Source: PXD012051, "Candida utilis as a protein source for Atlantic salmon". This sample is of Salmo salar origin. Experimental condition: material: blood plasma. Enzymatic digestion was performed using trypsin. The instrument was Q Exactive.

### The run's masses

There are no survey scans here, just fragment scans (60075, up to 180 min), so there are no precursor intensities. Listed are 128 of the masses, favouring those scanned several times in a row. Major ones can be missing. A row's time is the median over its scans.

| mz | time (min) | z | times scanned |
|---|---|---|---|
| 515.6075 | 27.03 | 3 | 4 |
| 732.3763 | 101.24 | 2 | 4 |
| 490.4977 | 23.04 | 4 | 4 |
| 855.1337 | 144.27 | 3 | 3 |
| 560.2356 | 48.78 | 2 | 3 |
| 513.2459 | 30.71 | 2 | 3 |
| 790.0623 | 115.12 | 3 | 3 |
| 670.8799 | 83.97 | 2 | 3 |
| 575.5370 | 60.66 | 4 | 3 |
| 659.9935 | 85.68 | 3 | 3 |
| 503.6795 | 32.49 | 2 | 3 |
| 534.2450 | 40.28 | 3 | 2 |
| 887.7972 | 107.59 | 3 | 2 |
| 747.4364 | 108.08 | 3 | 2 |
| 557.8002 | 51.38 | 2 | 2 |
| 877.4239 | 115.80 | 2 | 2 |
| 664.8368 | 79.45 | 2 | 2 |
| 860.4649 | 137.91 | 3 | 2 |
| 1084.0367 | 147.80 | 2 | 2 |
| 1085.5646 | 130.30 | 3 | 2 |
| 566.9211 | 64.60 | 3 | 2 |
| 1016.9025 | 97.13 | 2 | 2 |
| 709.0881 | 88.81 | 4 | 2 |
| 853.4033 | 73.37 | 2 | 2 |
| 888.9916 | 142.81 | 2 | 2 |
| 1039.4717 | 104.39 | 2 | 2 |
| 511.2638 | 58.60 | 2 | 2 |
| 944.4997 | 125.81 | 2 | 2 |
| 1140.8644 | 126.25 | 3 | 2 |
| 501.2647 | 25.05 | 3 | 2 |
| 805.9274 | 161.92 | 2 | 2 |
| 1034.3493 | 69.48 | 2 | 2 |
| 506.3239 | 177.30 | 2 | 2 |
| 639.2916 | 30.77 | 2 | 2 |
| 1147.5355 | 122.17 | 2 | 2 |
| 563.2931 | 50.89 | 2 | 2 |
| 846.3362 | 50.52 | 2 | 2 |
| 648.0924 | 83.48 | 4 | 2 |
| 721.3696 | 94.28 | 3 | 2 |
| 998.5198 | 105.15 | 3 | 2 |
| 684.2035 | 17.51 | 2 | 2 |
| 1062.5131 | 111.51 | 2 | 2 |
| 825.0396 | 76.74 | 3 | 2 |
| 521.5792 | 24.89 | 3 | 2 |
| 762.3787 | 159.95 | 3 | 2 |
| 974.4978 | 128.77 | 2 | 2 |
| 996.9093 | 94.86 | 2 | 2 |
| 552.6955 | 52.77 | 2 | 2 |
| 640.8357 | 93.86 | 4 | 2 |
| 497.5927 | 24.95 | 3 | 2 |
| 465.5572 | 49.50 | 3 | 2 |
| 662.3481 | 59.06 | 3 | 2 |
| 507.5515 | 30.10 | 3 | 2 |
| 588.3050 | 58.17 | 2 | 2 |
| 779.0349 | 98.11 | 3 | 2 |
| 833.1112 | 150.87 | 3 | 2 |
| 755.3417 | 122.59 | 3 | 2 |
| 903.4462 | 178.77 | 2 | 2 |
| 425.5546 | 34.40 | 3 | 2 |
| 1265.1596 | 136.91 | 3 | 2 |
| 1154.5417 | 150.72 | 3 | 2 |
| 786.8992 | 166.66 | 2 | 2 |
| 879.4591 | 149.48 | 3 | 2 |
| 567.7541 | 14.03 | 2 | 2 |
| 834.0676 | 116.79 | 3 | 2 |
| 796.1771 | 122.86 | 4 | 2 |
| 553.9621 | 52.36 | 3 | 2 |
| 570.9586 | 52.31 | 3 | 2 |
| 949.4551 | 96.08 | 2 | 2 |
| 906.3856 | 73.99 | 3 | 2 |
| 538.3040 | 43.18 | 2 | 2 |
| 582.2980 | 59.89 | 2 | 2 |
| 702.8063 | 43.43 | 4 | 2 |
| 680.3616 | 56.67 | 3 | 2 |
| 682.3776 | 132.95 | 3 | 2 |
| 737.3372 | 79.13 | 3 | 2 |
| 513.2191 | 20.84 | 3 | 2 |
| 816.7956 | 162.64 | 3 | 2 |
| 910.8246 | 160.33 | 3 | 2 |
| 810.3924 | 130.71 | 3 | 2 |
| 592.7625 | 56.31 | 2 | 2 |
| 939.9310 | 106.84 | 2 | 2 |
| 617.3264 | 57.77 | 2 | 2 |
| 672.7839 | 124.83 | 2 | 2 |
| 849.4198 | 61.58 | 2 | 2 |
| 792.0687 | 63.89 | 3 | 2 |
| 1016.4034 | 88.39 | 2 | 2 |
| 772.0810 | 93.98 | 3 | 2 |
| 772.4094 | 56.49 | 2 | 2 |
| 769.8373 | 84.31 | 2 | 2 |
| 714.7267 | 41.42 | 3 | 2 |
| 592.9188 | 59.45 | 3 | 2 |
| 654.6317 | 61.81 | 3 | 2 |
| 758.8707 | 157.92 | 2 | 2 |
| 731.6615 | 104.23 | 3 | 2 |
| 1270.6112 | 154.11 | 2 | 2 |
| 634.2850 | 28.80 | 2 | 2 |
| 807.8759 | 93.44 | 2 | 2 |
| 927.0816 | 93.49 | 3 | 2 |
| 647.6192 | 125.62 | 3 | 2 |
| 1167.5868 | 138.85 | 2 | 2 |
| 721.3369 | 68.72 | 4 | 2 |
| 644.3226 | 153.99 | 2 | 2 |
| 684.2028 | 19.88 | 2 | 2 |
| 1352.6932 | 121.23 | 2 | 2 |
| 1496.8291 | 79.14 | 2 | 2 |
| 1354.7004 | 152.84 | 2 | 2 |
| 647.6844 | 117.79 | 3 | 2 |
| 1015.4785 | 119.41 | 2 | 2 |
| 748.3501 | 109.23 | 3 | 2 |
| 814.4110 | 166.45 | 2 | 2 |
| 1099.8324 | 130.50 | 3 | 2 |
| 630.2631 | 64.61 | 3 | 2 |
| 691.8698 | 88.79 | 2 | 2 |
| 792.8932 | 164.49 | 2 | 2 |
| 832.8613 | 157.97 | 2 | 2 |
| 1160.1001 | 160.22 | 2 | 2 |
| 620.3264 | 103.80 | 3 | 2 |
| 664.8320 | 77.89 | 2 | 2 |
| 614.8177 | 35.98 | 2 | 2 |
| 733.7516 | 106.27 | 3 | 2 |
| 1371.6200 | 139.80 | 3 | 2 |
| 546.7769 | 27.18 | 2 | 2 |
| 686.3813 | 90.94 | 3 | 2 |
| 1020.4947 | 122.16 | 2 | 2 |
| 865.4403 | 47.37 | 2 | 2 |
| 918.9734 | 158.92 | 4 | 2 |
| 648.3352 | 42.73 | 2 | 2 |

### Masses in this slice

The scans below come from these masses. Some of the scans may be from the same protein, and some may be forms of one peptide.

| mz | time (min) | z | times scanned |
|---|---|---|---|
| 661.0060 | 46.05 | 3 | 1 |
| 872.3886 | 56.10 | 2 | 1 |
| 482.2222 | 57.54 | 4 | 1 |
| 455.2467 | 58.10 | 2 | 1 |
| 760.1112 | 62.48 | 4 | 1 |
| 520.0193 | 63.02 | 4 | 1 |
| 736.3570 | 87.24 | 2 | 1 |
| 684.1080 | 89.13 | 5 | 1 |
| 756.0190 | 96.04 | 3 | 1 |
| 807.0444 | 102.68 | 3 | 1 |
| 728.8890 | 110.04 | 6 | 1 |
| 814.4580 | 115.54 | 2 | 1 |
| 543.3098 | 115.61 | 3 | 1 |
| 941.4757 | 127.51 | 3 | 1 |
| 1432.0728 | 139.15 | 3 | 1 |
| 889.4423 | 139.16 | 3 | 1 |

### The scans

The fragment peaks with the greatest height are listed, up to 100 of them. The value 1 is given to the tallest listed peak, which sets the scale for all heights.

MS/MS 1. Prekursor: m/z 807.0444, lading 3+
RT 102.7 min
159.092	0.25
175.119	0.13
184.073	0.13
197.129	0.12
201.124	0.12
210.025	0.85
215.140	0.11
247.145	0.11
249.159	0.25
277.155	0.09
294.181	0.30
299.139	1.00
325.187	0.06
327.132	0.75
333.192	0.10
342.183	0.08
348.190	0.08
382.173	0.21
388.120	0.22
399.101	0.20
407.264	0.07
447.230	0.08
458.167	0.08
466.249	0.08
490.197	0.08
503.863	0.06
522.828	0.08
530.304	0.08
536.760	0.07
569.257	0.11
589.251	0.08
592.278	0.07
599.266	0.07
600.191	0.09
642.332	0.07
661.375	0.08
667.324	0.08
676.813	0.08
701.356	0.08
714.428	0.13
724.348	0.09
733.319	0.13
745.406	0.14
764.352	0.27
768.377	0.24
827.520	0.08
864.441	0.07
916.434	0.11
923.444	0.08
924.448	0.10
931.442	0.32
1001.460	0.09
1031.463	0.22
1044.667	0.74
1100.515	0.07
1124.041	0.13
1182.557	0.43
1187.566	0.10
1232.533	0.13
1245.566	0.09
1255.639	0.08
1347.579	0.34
Shortlist: {"YYYIAAVNIDWDYTSNGPHR picked at isotope +1": "highly likely, 85%", "another sequence or form": "less likely, 15%"}
Source protein: ferroxidase (f5, A0A1S3NXF1)
Assigned peaks:
W immonium: 159.09
y1+: 175.12
a2+: 299.14
b2+: 327.13
int. YIA: 348.19
y4+: 466.25
b3+: 490.20
y6+: 667.32
y7+: 768.38
y8+: 931.44
y10+: 1232.53
y11+: 1347.58

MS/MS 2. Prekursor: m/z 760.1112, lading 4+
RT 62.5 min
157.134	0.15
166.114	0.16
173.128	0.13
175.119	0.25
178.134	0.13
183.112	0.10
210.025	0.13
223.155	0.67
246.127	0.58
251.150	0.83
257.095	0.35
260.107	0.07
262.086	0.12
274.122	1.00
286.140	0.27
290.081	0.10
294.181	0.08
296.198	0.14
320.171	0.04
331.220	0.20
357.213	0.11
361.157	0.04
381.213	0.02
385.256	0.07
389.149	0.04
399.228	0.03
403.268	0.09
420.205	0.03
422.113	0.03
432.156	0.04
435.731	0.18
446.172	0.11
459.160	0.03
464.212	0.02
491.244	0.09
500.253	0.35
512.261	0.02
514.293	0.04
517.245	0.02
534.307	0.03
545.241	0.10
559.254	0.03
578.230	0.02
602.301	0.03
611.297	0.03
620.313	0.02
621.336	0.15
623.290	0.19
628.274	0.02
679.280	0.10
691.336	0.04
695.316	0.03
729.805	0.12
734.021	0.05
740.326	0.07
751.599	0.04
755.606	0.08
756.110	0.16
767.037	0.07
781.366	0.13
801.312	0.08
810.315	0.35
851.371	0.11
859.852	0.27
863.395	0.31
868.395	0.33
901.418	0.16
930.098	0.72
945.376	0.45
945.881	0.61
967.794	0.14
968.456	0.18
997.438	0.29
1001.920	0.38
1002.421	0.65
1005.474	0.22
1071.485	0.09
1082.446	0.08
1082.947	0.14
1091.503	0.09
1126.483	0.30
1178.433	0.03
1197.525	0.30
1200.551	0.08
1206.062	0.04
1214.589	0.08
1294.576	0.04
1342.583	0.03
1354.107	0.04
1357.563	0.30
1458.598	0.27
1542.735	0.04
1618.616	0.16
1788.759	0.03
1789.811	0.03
Shortlist: {"HLSLC(cam)EVEVNVGSRPDMDEHLSSDRR": "highly likely, 90%"}
Source protein: Uncharacterized protein isoform X1 (LOC106605344, A0A1S3RWS0)
Assigned peaks:
y2++: 166.11
y1+: 175.12
a2+: 223.16
b2+: 251.15
b3-H2O+: 320.17
y2+: 331.22
int. SLC(cam): 361.16
int. C(cam)EV: 389.15
b7++: 420.21
y7++: 435.73
y8-H2O++: 491.24
y8++: 500.25
y5-H2O+: 602.30
b5+: 611.30
y5+: 620.31
y10++: 623.29
prec-H2O++++: 755.61
b8+: 968.46
y19-NH3++: 1091.50
b21-H2O++: 1200.55
y11-H2O+: 1342.58
b24++: 1354.11
Looks chimeric with: LC(cam)LGDVC(cam)TC(cam)AEESC(cam)SMQKK, charge 3, m/z 759.32; its peaks: b2+ 274.12, y3+ 403.27, y4+ 534.31, b5+ 559.25, y5+ 621.34, y6+ 781.37, y8+ 997.44, y9+ 1126.48, y10+ 1197.53, y11+ 1357.56, y12+ 1458.60

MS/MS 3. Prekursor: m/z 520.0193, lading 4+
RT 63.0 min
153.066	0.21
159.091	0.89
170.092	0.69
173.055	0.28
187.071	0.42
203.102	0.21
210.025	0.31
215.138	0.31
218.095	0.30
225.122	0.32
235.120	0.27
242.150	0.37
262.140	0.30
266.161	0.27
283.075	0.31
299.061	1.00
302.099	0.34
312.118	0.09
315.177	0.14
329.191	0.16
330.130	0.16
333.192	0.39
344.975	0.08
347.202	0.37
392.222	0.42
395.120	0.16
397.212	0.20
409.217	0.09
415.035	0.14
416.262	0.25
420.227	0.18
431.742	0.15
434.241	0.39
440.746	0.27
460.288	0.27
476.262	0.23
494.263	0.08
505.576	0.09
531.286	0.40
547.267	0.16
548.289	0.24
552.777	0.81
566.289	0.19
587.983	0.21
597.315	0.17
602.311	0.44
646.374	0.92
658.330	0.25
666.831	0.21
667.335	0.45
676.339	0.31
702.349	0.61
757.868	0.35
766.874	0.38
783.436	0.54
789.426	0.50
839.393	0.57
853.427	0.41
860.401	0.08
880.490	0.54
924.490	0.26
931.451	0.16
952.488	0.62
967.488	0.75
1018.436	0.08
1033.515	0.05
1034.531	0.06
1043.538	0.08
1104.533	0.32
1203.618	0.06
Shortlist: {"NMATRPYSIYPHGLTIDK": "highly likely, 90%"}
Source protein: ferroxidase (f5, A0A1S3NXF1)
Assigned peaks:
a2+: 218.10
y2+: 262.14
y6-NH3++: 315.18
y7++: 392.22
y8-H2O++: 431.74
y8++: 440.75
y4+: 476.26
y6+: 646.37
y7+: 783.44
y8+: 880.49
y9+: 1043.54
Looks chimeric with: LQDGEEAEVHKEFETWK, charge 4, m/z 519.50; its peaks: b2+ 242.15, y2+ 333.19, y3+ 434.24, y6+ 839.39, y7+ 967.49, y9+ 1203.62

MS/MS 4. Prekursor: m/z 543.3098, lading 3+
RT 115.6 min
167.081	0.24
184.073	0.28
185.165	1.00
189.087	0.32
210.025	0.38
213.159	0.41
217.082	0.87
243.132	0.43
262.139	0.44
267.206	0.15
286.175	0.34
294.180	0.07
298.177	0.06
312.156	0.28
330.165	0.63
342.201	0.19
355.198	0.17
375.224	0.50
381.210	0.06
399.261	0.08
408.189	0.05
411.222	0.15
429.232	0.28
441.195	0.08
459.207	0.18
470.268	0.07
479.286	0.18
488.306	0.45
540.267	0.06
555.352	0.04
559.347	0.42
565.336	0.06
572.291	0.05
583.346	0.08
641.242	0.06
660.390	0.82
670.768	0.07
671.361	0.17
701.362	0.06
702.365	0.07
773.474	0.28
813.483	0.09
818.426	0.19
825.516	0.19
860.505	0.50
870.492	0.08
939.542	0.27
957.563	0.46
Shortlist: {"VISELEPSLTALLDK": "almost certain, 99%"}
Source protein: Cholesteryl ester transfer protein (LOC106560849, A0A1S3KM58)
Assigned peaks:
a2+: 185.17
int. SE-CO: 189.09
b2+: 213.16
int. SE: 217.08
int. EL: 243.13
y2+: 262.14
int. LTA: 286.18
int. PSL: 298.18
int. ISE-H2O: 312.16
int. ISE: 330.17
int. LLD: 342.20
y3+: 375.22
int. LTAL: 399.26
b4-H2O+: 411.22
b4+: 429.23
int. SELE: 459.21
y9++: 479.29
y4+: 488.31
y5+: 559.35
int. PSLTAL: 583.35
y6+: 660.39
b6+: 671.36
y7+: 773.47
y8+: 860.51
y9-H2O+: 939.54
y9+: 957.56

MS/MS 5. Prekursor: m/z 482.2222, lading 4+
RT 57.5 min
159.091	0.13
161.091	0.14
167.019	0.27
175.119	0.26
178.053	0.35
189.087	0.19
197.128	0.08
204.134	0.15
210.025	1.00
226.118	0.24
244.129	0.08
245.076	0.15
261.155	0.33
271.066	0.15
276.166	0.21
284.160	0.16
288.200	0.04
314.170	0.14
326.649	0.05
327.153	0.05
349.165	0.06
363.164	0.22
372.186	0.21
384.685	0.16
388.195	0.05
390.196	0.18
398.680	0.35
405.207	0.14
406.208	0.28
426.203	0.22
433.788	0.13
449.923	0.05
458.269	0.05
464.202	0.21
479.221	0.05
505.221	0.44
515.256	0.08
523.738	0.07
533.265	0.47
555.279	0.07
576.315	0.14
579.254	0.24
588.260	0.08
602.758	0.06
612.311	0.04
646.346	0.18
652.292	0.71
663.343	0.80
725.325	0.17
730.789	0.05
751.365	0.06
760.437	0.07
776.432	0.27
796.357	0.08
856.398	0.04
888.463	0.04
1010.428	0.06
Shortlist: {"SDKEQHAMFTVFDENK": "almost certain, 99%"}
Source protein: ferroxidase (f5, A0A1S3NXF1)
Assigned peaks:
y2-NH3+: 244.13
y2+: 261.16
y5++: 326.65
b6++: 363.16
y3-H2O+: 372.19
y3+: 390.20
b7++: 398.68
b8++: 464.20
y4+: 505.22
b10-H2O++: 579.25
b5+: 588.26
y5+: 652.29
b6+: 725.33
y6+: 751.37
b7+: 796.36
Looks chimeric with: IAELENQLQETR, charge 3, m/z 481.92; its peaks: y1+ 175.12, y2+ 276.17, b3+ 314.17, y3+ 405.21, y4+ 533.27, y5+ 646.35

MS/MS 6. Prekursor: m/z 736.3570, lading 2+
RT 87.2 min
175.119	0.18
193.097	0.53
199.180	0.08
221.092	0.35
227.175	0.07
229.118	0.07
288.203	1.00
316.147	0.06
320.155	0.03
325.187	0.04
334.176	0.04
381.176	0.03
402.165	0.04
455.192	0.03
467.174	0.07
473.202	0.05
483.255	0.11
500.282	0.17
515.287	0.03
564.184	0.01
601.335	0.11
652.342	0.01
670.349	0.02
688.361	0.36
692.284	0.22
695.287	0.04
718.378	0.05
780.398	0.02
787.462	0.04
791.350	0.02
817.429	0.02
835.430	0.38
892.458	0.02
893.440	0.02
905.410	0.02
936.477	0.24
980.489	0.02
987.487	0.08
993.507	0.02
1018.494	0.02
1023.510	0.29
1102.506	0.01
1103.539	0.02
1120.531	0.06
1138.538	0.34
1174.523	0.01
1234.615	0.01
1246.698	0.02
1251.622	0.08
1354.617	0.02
Shortlist: {"GYLDSTFSTPDIR": "almost certain, 99%"}
Source protein: ferroxidase (f5, A0A1S3NXF1)
Assigned peaks:
y1+: 175.12
a2+: 193.10
b2+: 221.09
int. LD: 229.12
y2+: 288.20
b3+: 334.18
y4-NH3+: 483.26
y4+: 500.28
y5+: 601.34
y6-H2O+: 670.35
y6+: 688.36
y7+: 835.43
y8+: 936.48
y9+: 1023.51
y10-H2O+: 1120.53
y10+: 1138.54
y11+: 1251.62

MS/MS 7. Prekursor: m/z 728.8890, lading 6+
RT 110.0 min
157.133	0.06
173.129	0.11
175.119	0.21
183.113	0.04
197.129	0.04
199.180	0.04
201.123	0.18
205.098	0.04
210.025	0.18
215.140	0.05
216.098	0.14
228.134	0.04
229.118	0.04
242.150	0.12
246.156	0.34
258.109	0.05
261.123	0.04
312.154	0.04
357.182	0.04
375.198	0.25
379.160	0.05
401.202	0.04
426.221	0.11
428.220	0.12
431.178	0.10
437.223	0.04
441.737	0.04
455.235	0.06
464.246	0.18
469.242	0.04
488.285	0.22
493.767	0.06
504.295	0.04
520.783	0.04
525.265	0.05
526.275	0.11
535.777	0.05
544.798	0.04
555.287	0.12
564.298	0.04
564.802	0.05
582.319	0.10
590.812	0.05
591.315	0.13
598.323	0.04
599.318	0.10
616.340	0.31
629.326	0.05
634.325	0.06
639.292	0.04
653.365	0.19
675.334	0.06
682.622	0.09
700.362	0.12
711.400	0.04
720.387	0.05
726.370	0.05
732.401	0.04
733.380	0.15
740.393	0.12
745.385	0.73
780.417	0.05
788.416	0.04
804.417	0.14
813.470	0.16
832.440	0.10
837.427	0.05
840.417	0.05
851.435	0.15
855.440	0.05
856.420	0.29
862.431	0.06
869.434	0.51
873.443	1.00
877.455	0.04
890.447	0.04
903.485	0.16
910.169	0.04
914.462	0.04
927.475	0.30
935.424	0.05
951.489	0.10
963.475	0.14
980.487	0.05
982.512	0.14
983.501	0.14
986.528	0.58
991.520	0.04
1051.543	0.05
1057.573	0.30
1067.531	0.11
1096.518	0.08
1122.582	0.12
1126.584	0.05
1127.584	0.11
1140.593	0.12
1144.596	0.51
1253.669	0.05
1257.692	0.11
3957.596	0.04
Shortlist: none found

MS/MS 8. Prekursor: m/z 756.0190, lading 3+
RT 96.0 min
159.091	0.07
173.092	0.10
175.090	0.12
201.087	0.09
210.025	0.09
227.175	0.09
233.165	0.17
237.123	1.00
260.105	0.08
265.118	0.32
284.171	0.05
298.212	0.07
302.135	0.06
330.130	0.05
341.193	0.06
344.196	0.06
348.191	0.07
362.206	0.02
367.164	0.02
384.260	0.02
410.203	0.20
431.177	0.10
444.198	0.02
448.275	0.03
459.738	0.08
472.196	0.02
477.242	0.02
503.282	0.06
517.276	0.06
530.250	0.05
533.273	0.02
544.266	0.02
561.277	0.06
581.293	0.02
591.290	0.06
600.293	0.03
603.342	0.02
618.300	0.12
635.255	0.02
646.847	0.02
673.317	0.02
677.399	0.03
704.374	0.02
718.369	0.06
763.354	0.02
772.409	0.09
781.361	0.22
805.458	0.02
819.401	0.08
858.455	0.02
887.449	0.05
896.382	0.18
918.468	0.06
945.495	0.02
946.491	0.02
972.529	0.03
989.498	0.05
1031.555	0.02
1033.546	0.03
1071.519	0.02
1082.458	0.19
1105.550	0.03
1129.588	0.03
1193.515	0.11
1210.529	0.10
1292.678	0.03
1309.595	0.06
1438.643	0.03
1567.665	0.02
Shortlist: {"TYFITAEEVQWDYGGYGHK picked at isotope +2": "almost certain, 99%"}
Source protein: ferroxidase (f5, A0A1S3NXF1)
Assigned peaks:
W immonium: 159.09
int. TA: 173.09
int. AE: 201.09
a2+: 237.12
b2+: 265.12
y2+: 284.17
int. TAE: 302.14
int. AEE: 330.13
y3+: 341.19
int. FIT-H2O: 344.20
int. FIT: 362.21
int. TAEE: 431.18
y5+: 561.28
y6+: 618.30
y7+: 781.36
y8+: 896.38
y9+: 1082.46
y10-NH3+: 1193.52
y10+: 1210.53
y11+: 1309.60
y12+: 1438.64
y13+: 1567.67

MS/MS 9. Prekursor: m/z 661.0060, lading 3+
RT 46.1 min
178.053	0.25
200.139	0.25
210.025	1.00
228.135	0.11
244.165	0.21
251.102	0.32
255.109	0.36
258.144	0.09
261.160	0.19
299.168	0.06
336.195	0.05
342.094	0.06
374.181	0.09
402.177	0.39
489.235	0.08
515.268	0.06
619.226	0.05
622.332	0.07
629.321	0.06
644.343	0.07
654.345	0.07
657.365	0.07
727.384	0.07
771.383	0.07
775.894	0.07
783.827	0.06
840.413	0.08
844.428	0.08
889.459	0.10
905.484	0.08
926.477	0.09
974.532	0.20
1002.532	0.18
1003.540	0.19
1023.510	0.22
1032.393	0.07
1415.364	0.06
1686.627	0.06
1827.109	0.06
Shortlist: {"NLASRPYSLHAN(deam)GVSYTK picked at isotope +2": "about even, 60%", "another sequence or form": "about even, 40%"}
Source protein: ferroxidase (f5, A0A1S3NXF1), if the peptide is right
Assigned peaks:
a2+: 200.14
b2+: 228.14
b3+: 299.17
y9++: 489.24
b6-NH3+: 622.33
y6+: 654.35
b15-H2O++: 775.89
y8+: 840.41
b8+: 889.46
b9+: 1002.53
b9+ M+1: 1003.54

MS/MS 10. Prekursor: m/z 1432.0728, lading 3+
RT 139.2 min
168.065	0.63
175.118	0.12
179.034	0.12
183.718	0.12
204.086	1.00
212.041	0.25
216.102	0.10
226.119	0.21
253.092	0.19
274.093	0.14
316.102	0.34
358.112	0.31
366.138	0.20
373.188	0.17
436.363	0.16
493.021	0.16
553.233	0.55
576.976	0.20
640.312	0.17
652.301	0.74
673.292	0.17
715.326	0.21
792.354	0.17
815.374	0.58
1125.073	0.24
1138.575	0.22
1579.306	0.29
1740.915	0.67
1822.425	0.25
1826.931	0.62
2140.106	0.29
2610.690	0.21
Shortlist: {"DHTQAVYPLLPGGFATLEMLPSKPGLWQLESEVGLSQQR picked at isotope +1": "about even, 60%", "another sequence or form": "about even, 40%"}
Source protein: ferroxidase (f5, A0A1S3NXF1), if the peptide is right
Assigned peaks:
y1+: 175.12
b2+: 253.09
b5+: 553.23
b6+: 652.30
b10+: 1138.58
y16+: 1826.93

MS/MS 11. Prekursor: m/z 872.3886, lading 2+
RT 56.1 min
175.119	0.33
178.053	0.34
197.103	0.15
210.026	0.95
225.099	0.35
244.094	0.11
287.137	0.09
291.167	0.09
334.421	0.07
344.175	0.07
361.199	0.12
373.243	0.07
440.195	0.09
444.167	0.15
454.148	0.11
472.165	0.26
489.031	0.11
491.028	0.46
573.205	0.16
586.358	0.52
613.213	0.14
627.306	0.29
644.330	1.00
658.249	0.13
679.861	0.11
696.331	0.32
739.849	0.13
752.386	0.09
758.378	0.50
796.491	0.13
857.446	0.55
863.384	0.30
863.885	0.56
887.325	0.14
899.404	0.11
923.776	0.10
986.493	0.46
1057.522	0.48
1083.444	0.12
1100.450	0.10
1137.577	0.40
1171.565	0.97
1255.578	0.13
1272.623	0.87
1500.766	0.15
Shortlist: {"SC(cam)SHTNAEVNPWWR": "almost certain, 99%"}
Source protein: Uncharacterized protein isoform X1 (LOC106605344, A0A1S3RWS0)
Assigned peaks:
y1+: 175.12
int. SH-CO: 197.10
int. SH: 225.10
int. TNA: 287.14
y2-NH3+: 344.18
y2+: 361.20
b8++: 444.17
b4-H2O+: 454.15
b4+: 472.17
b5+: 573.21
y4-NH3+: 627.31
y4+: 644.33
y11-H2O++: 696.33
y12-H2O++: 739.85
y5+: 758.38
y6+: 857.45
prec-H2O++: 863.38
prec-NH3++: 863.89
b8+: 887.33
y7+: 986.49
y8+: 1057.52
b10+: 1100.45
y9+: 1171.57
y10-NH3+: 1255.58
y10+: 1272.62

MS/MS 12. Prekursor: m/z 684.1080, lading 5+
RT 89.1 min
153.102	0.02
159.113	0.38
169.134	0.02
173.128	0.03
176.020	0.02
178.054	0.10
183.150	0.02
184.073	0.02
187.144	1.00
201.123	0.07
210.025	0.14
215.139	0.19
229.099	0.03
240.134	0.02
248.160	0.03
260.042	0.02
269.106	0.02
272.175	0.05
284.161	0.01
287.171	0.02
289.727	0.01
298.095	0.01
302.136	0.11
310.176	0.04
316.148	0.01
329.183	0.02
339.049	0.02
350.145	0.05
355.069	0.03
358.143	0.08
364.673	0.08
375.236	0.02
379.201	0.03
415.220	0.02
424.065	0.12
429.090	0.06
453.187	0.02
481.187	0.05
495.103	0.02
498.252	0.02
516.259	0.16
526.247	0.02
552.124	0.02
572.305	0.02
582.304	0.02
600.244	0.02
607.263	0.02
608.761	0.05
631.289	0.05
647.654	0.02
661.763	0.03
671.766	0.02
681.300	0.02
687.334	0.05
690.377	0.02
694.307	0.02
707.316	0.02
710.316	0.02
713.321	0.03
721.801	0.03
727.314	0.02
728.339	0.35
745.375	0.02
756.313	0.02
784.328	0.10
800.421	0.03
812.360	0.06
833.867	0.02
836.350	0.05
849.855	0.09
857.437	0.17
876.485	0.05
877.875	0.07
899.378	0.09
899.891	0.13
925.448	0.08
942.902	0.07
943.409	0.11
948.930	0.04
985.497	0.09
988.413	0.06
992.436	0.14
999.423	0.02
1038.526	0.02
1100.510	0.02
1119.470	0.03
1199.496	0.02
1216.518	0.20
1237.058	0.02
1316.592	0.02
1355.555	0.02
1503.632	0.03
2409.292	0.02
Shortlist: {"TISVDLQGEHWGYEGTHGMVPMEMPDHMTK picked at isotope +3": "highly likely, 85%", "another sequence or form": "less likely, 15%"}
Source protein: ferroxidase (f5, A0A1S3NXF1)
Assigned peaks:
int. IS-CO: 173.13
a2+: 187.14
int. IS: 201.12
b2+: 215.14
int. PM: 229.10
y2+: 248.16
int. HM: 269.11
b3-H2O+: 284.16
int. SVD: 302.14
y5++: 316.15
int. PDH: 350.15
int. PME: 358.14
y6++: 364.67
y3+: 379.20
int. ISVD: 415.22
int. EHW: 453.19
int. MPDH: 481.19
b5-H2O+: 498.25
y10-NH3++: 600.24
y10++: 608.76
y5+: 631.29
y6+: 728.34
y16++: 899.89
y8+: 988.41
y9+: 1119.47
y10-NH3+: 1199.50
y10+: 1216.52
y13+: 1503.63

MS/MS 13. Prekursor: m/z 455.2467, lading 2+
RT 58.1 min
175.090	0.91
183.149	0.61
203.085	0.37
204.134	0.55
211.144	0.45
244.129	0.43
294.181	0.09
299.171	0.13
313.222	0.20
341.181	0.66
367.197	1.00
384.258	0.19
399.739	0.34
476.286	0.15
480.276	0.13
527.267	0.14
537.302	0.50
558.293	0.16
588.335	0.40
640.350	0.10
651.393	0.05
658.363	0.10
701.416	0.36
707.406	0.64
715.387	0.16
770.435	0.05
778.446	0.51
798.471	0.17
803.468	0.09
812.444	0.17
Shortlist: {"MAAVAFATK": "more likely than not, 65%", "another sequence or form": "less likely, 35%"}
Source protein: Phosphatidylserine synthase (LOC106570478, A0A1S3M5L0), if the peptide is right
Assigned peaks:
a2+: 175.09
b2+: 203.09
y5+: 537.30
y7+: 707.41
y8+: 778.45

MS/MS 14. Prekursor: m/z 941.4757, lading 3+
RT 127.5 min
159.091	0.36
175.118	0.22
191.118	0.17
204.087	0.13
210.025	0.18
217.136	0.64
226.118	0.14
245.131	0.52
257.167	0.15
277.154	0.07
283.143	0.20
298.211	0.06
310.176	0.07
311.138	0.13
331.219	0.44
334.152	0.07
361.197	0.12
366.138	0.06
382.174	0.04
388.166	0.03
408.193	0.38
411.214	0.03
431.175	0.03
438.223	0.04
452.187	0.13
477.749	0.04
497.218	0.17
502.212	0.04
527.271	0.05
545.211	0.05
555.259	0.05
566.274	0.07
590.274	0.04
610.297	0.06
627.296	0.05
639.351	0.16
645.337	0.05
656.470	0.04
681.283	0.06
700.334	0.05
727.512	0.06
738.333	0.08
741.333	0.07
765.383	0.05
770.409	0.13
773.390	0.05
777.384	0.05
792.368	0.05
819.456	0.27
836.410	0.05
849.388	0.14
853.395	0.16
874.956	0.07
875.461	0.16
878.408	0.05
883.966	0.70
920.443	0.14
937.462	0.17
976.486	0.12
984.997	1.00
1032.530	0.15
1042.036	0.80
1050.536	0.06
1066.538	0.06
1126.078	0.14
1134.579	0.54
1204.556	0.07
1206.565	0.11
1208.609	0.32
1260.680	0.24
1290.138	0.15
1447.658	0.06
Shortlist: {"MLYFWISDEVFNPLITAAHQDRR": "almost certain, 99%"}
Source protein: Cholesteryl ester transfer protein (LOC106560849, A0A1S3KM58)
Assigned peaks:
W immonium: 159.09
y1+: 175.12
a2+: 217.14
b2+: 245.13
int. LY: 277.15
int. YF-CO: 283.14
int. YF: 311.14
y2+: 331.22
int. FW: 334.15
b3+: 408.19
int. SDEV: 431.18
int. AHQD: 452.19
y8++: 477.75
int. YFW: 497.22
a4+: 527.27
b4+: 555.26
int. LYFW: 610.30
y11++: 639.35
b5+: 741.33
y6-NH3+: 765.38
y14++: 819.46
b6-H2O+: 836.41
y15-H2O++: 874.96
y15-NH3++: 875.46
y15++: 883.97
y8-NH3+: 937.46
y17-NH3++: 976.49
y17++: 985.00
y18-H2O++: 1032.53
y9-NH3+: 1050.54
y19-NH3++: 1126.08
y19++: 1134.58
y11-NH3+: 1260.68

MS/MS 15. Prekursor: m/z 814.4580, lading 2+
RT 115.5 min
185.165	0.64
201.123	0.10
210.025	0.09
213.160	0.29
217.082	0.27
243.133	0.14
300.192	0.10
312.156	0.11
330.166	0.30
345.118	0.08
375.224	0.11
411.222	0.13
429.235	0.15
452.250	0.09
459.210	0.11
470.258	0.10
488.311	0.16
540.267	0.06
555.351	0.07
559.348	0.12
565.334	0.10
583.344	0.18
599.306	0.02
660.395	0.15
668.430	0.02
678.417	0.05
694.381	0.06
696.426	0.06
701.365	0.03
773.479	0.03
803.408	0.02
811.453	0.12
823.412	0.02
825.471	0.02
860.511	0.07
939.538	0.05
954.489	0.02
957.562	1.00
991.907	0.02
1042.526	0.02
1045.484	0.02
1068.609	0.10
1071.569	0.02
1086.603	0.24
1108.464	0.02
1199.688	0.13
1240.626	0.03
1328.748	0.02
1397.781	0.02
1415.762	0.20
The same neutral mass as scan 4, at another charge and at about the same time. The peaks in common include scan 4's b4+, y3+, y4+, y5+, y6+, y7+, y8+ and y9+.
Shortlist: {"VISELEPSLTALLDK": "almost certain, 99%"}
Source protein: Cholesteryl ester transfer protein (LOC106560849, A0A1S3KM58)
Assigned peaks:
a2+: 185.17
int. IS: 201.12
b2+: 213.16
int. SE: 217.08
int. EL: 243.13
b3+: 300.19
int. ISE-H2O: 312.16
int. ISE: 330.17
y3+: 375.22
b4-H2O+: 411.22
b4+: 429.24
int. SELE: 459.21
int. PSLTA: 470.26
y4+: 488.31
y5+: 559.35
int. PSLTAL: 583.34
y6+: 660.40
y7+: 773.48
y8+: 860.51
y9+: 957.56
y10+: 1086.60
y11+: 1199.69
y13+: 1415.76

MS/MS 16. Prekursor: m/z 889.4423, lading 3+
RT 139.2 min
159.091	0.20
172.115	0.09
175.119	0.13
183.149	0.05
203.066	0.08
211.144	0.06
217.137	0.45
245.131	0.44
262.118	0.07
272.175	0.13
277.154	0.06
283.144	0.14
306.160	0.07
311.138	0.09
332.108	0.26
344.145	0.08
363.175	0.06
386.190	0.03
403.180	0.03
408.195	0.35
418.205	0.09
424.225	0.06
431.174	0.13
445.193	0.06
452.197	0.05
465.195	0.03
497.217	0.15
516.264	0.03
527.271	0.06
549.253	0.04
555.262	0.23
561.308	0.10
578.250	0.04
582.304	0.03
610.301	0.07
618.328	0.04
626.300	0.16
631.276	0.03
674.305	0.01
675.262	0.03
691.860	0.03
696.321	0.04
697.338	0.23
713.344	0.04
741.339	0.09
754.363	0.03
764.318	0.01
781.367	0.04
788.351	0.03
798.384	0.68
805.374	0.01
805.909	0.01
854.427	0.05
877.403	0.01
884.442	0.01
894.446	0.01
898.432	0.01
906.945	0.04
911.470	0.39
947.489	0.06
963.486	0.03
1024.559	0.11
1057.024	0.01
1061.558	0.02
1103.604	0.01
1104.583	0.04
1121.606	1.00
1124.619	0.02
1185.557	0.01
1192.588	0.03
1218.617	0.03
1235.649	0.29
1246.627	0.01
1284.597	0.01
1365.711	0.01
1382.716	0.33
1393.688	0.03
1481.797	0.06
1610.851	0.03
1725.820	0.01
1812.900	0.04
Against scan 14, this peptide measures about 156.10 Da lighter. Shared peaks include scan 14's b2+, b3+, b4+, b5+ and y1+. Moved by the same mass, divided by the ion's charge: scan 14's y11++ to 561.31 (y10++ here), y15++ to 805.91 (y14++ here), y17++ to 906.95 (y16++ here).
Shortlist: {"MLYFWISDEVFNPLITAAHQDR": "almost certain, 99%"}
Source protein: Cholesteryl ester transfer protein (LOC106560849, A0A1S3KM58)
Assigned peaks:
W immonium: 159.09
y1+: 175.12
int. PL-CO: 183.15
int. SD: 203.07
int. PL: 211.14
a2+: 217.14
b2+: 245.13
int. FN: 262.12
int. LY: 277.15
int. YF-CO: 283.14
int. YF: 311.14
int. SDE: 332.11
int. DEV: 344.15
b3+: 408.20
y3+: 418.21
int. LYF: 424.23
int. SDEV: 431.17
int. ISDE: 445.19
int. YFW: 497.22
a4+: 527.27
b4+: 555.26
y10++: 561.31
int. LYFW: 610.30
y11++: 618.33
y5+: 626.30
y12++: 691.86
y6+: 697.34
a5+: 713.34
b5+: 741.34
y7+: 798.38
y14++: 805.91
b6+: 854.43
y8-NH3+: 894.45
y16-NH3++: 898.43
y16++: 906.95
y8+: 911.47
y17++: 963.49
y9+: 1024.56
y10-H2O+: 1103.60
y10-NH3+: 1104.58
y10+: 1121.61
y11-NH3+: 1218.62
y11+: 1235.65
b10+: 1284.60
y12+: 1382.72
y13+: 1481.80
y16+: 1812.90

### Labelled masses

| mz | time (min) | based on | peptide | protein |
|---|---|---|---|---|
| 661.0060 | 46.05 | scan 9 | NLASRPYSLHAN(deam)GVSYTK picked at isotope +2 (uncertain) | ferroxidase (A0A1S3NXF1), if the peptide is right |
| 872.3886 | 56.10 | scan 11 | SC(cam)SHTNAEVNPWWR | Uncharacterized protein isoform X1 (A0A1S3RWS0) |
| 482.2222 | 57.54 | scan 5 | SDKEQHAMFTVFDENK | ferroxidase (A0A1S3NXF1) |
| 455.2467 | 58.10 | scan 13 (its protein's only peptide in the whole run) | MAAVAFATK (uncertain) | Phosphatidylserine synthase (A0A1S3M5L0), if the peptide is right (rests on one peptide) |
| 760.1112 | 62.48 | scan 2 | HLSLC(cam)EVEVNVGSRPDMDEHLSSDRR | Uncharacterized protein isoform X1 (A0A1S3RWS0) |
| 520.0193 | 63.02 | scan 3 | NMATRPYSIYPHGLTIDK | ferroxidase (A0A1S3NXF1) |
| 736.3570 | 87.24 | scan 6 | GYLDSTFSTPDIR | ferroxidase (A0A1S3NXF1) |
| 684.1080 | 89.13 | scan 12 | TISVDLQGEHWGYEGTHGMVPMEMPDHMTK picked at isotope +3 | ferroxidase (A0A1S3NXF1) |
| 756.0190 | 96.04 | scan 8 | TYFITAEEVQWDYGGYGHK picked at isotope +2 | ferroxidase (A0A1S3NXF1) |
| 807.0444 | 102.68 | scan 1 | YYYIAAVNIDWDYTSNGPHR picked at isotope +1 | ferroxidase (A0A1S3NXF1) |
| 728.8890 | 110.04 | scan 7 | unknown | - |
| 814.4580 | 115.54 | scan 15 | VISELEPSLTALLDK | Cholesteryl ester transfer protein (A0A1S3KM58) |
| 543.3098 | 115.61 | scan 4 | VISELEPSLTALLDK | Cholesteryl ester transfer protein (A0A1S3KM58) |
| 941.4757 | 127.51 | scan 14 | MLYFWISDEVFNPLITAAHQDRR | Cholesteryl ester transfer protein (A0A1S3KM58) |
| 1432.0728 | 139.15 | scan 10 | DHTQAVYPLLPGGFATLEMLPSKPGLWQLESEVGLSQQR picked at isotope +1 (uncertain) | ferroxidase (A0A1S3NXF1), if the peptide is right |
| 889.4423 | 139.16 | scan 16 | MLYFWISDEVFNPLITAAHQDR | Cholesteryl ester transfer protein (A0A1S3KM58) |

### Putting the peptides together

- Scans 1, 3, 5, 6, 8 and 12: 6 peptides of ferroxidase (f5, A0A1S3NXF1). These scans cover residues 74-93, 484-501, 583-598, 1210-1239, 1406-1424 and 1445-1457 of its 2044 residues. Scans 9 and 10 may belong here too.
- Scans 2 and 11: 2 peptides of Uncharacterized protein isoform X1 (LOC106605344, A0A1S3RWS0). These scans cover residues 314-339 and 395-408 of its 530 residues.
- Scans 4, 14, 15 and 16: 3 peptides of Cholesteryl ester transfer protein (LOC106560849, A0A1S3KM58). These scans cover residues 284-306 and 442-456 of its 498 residues.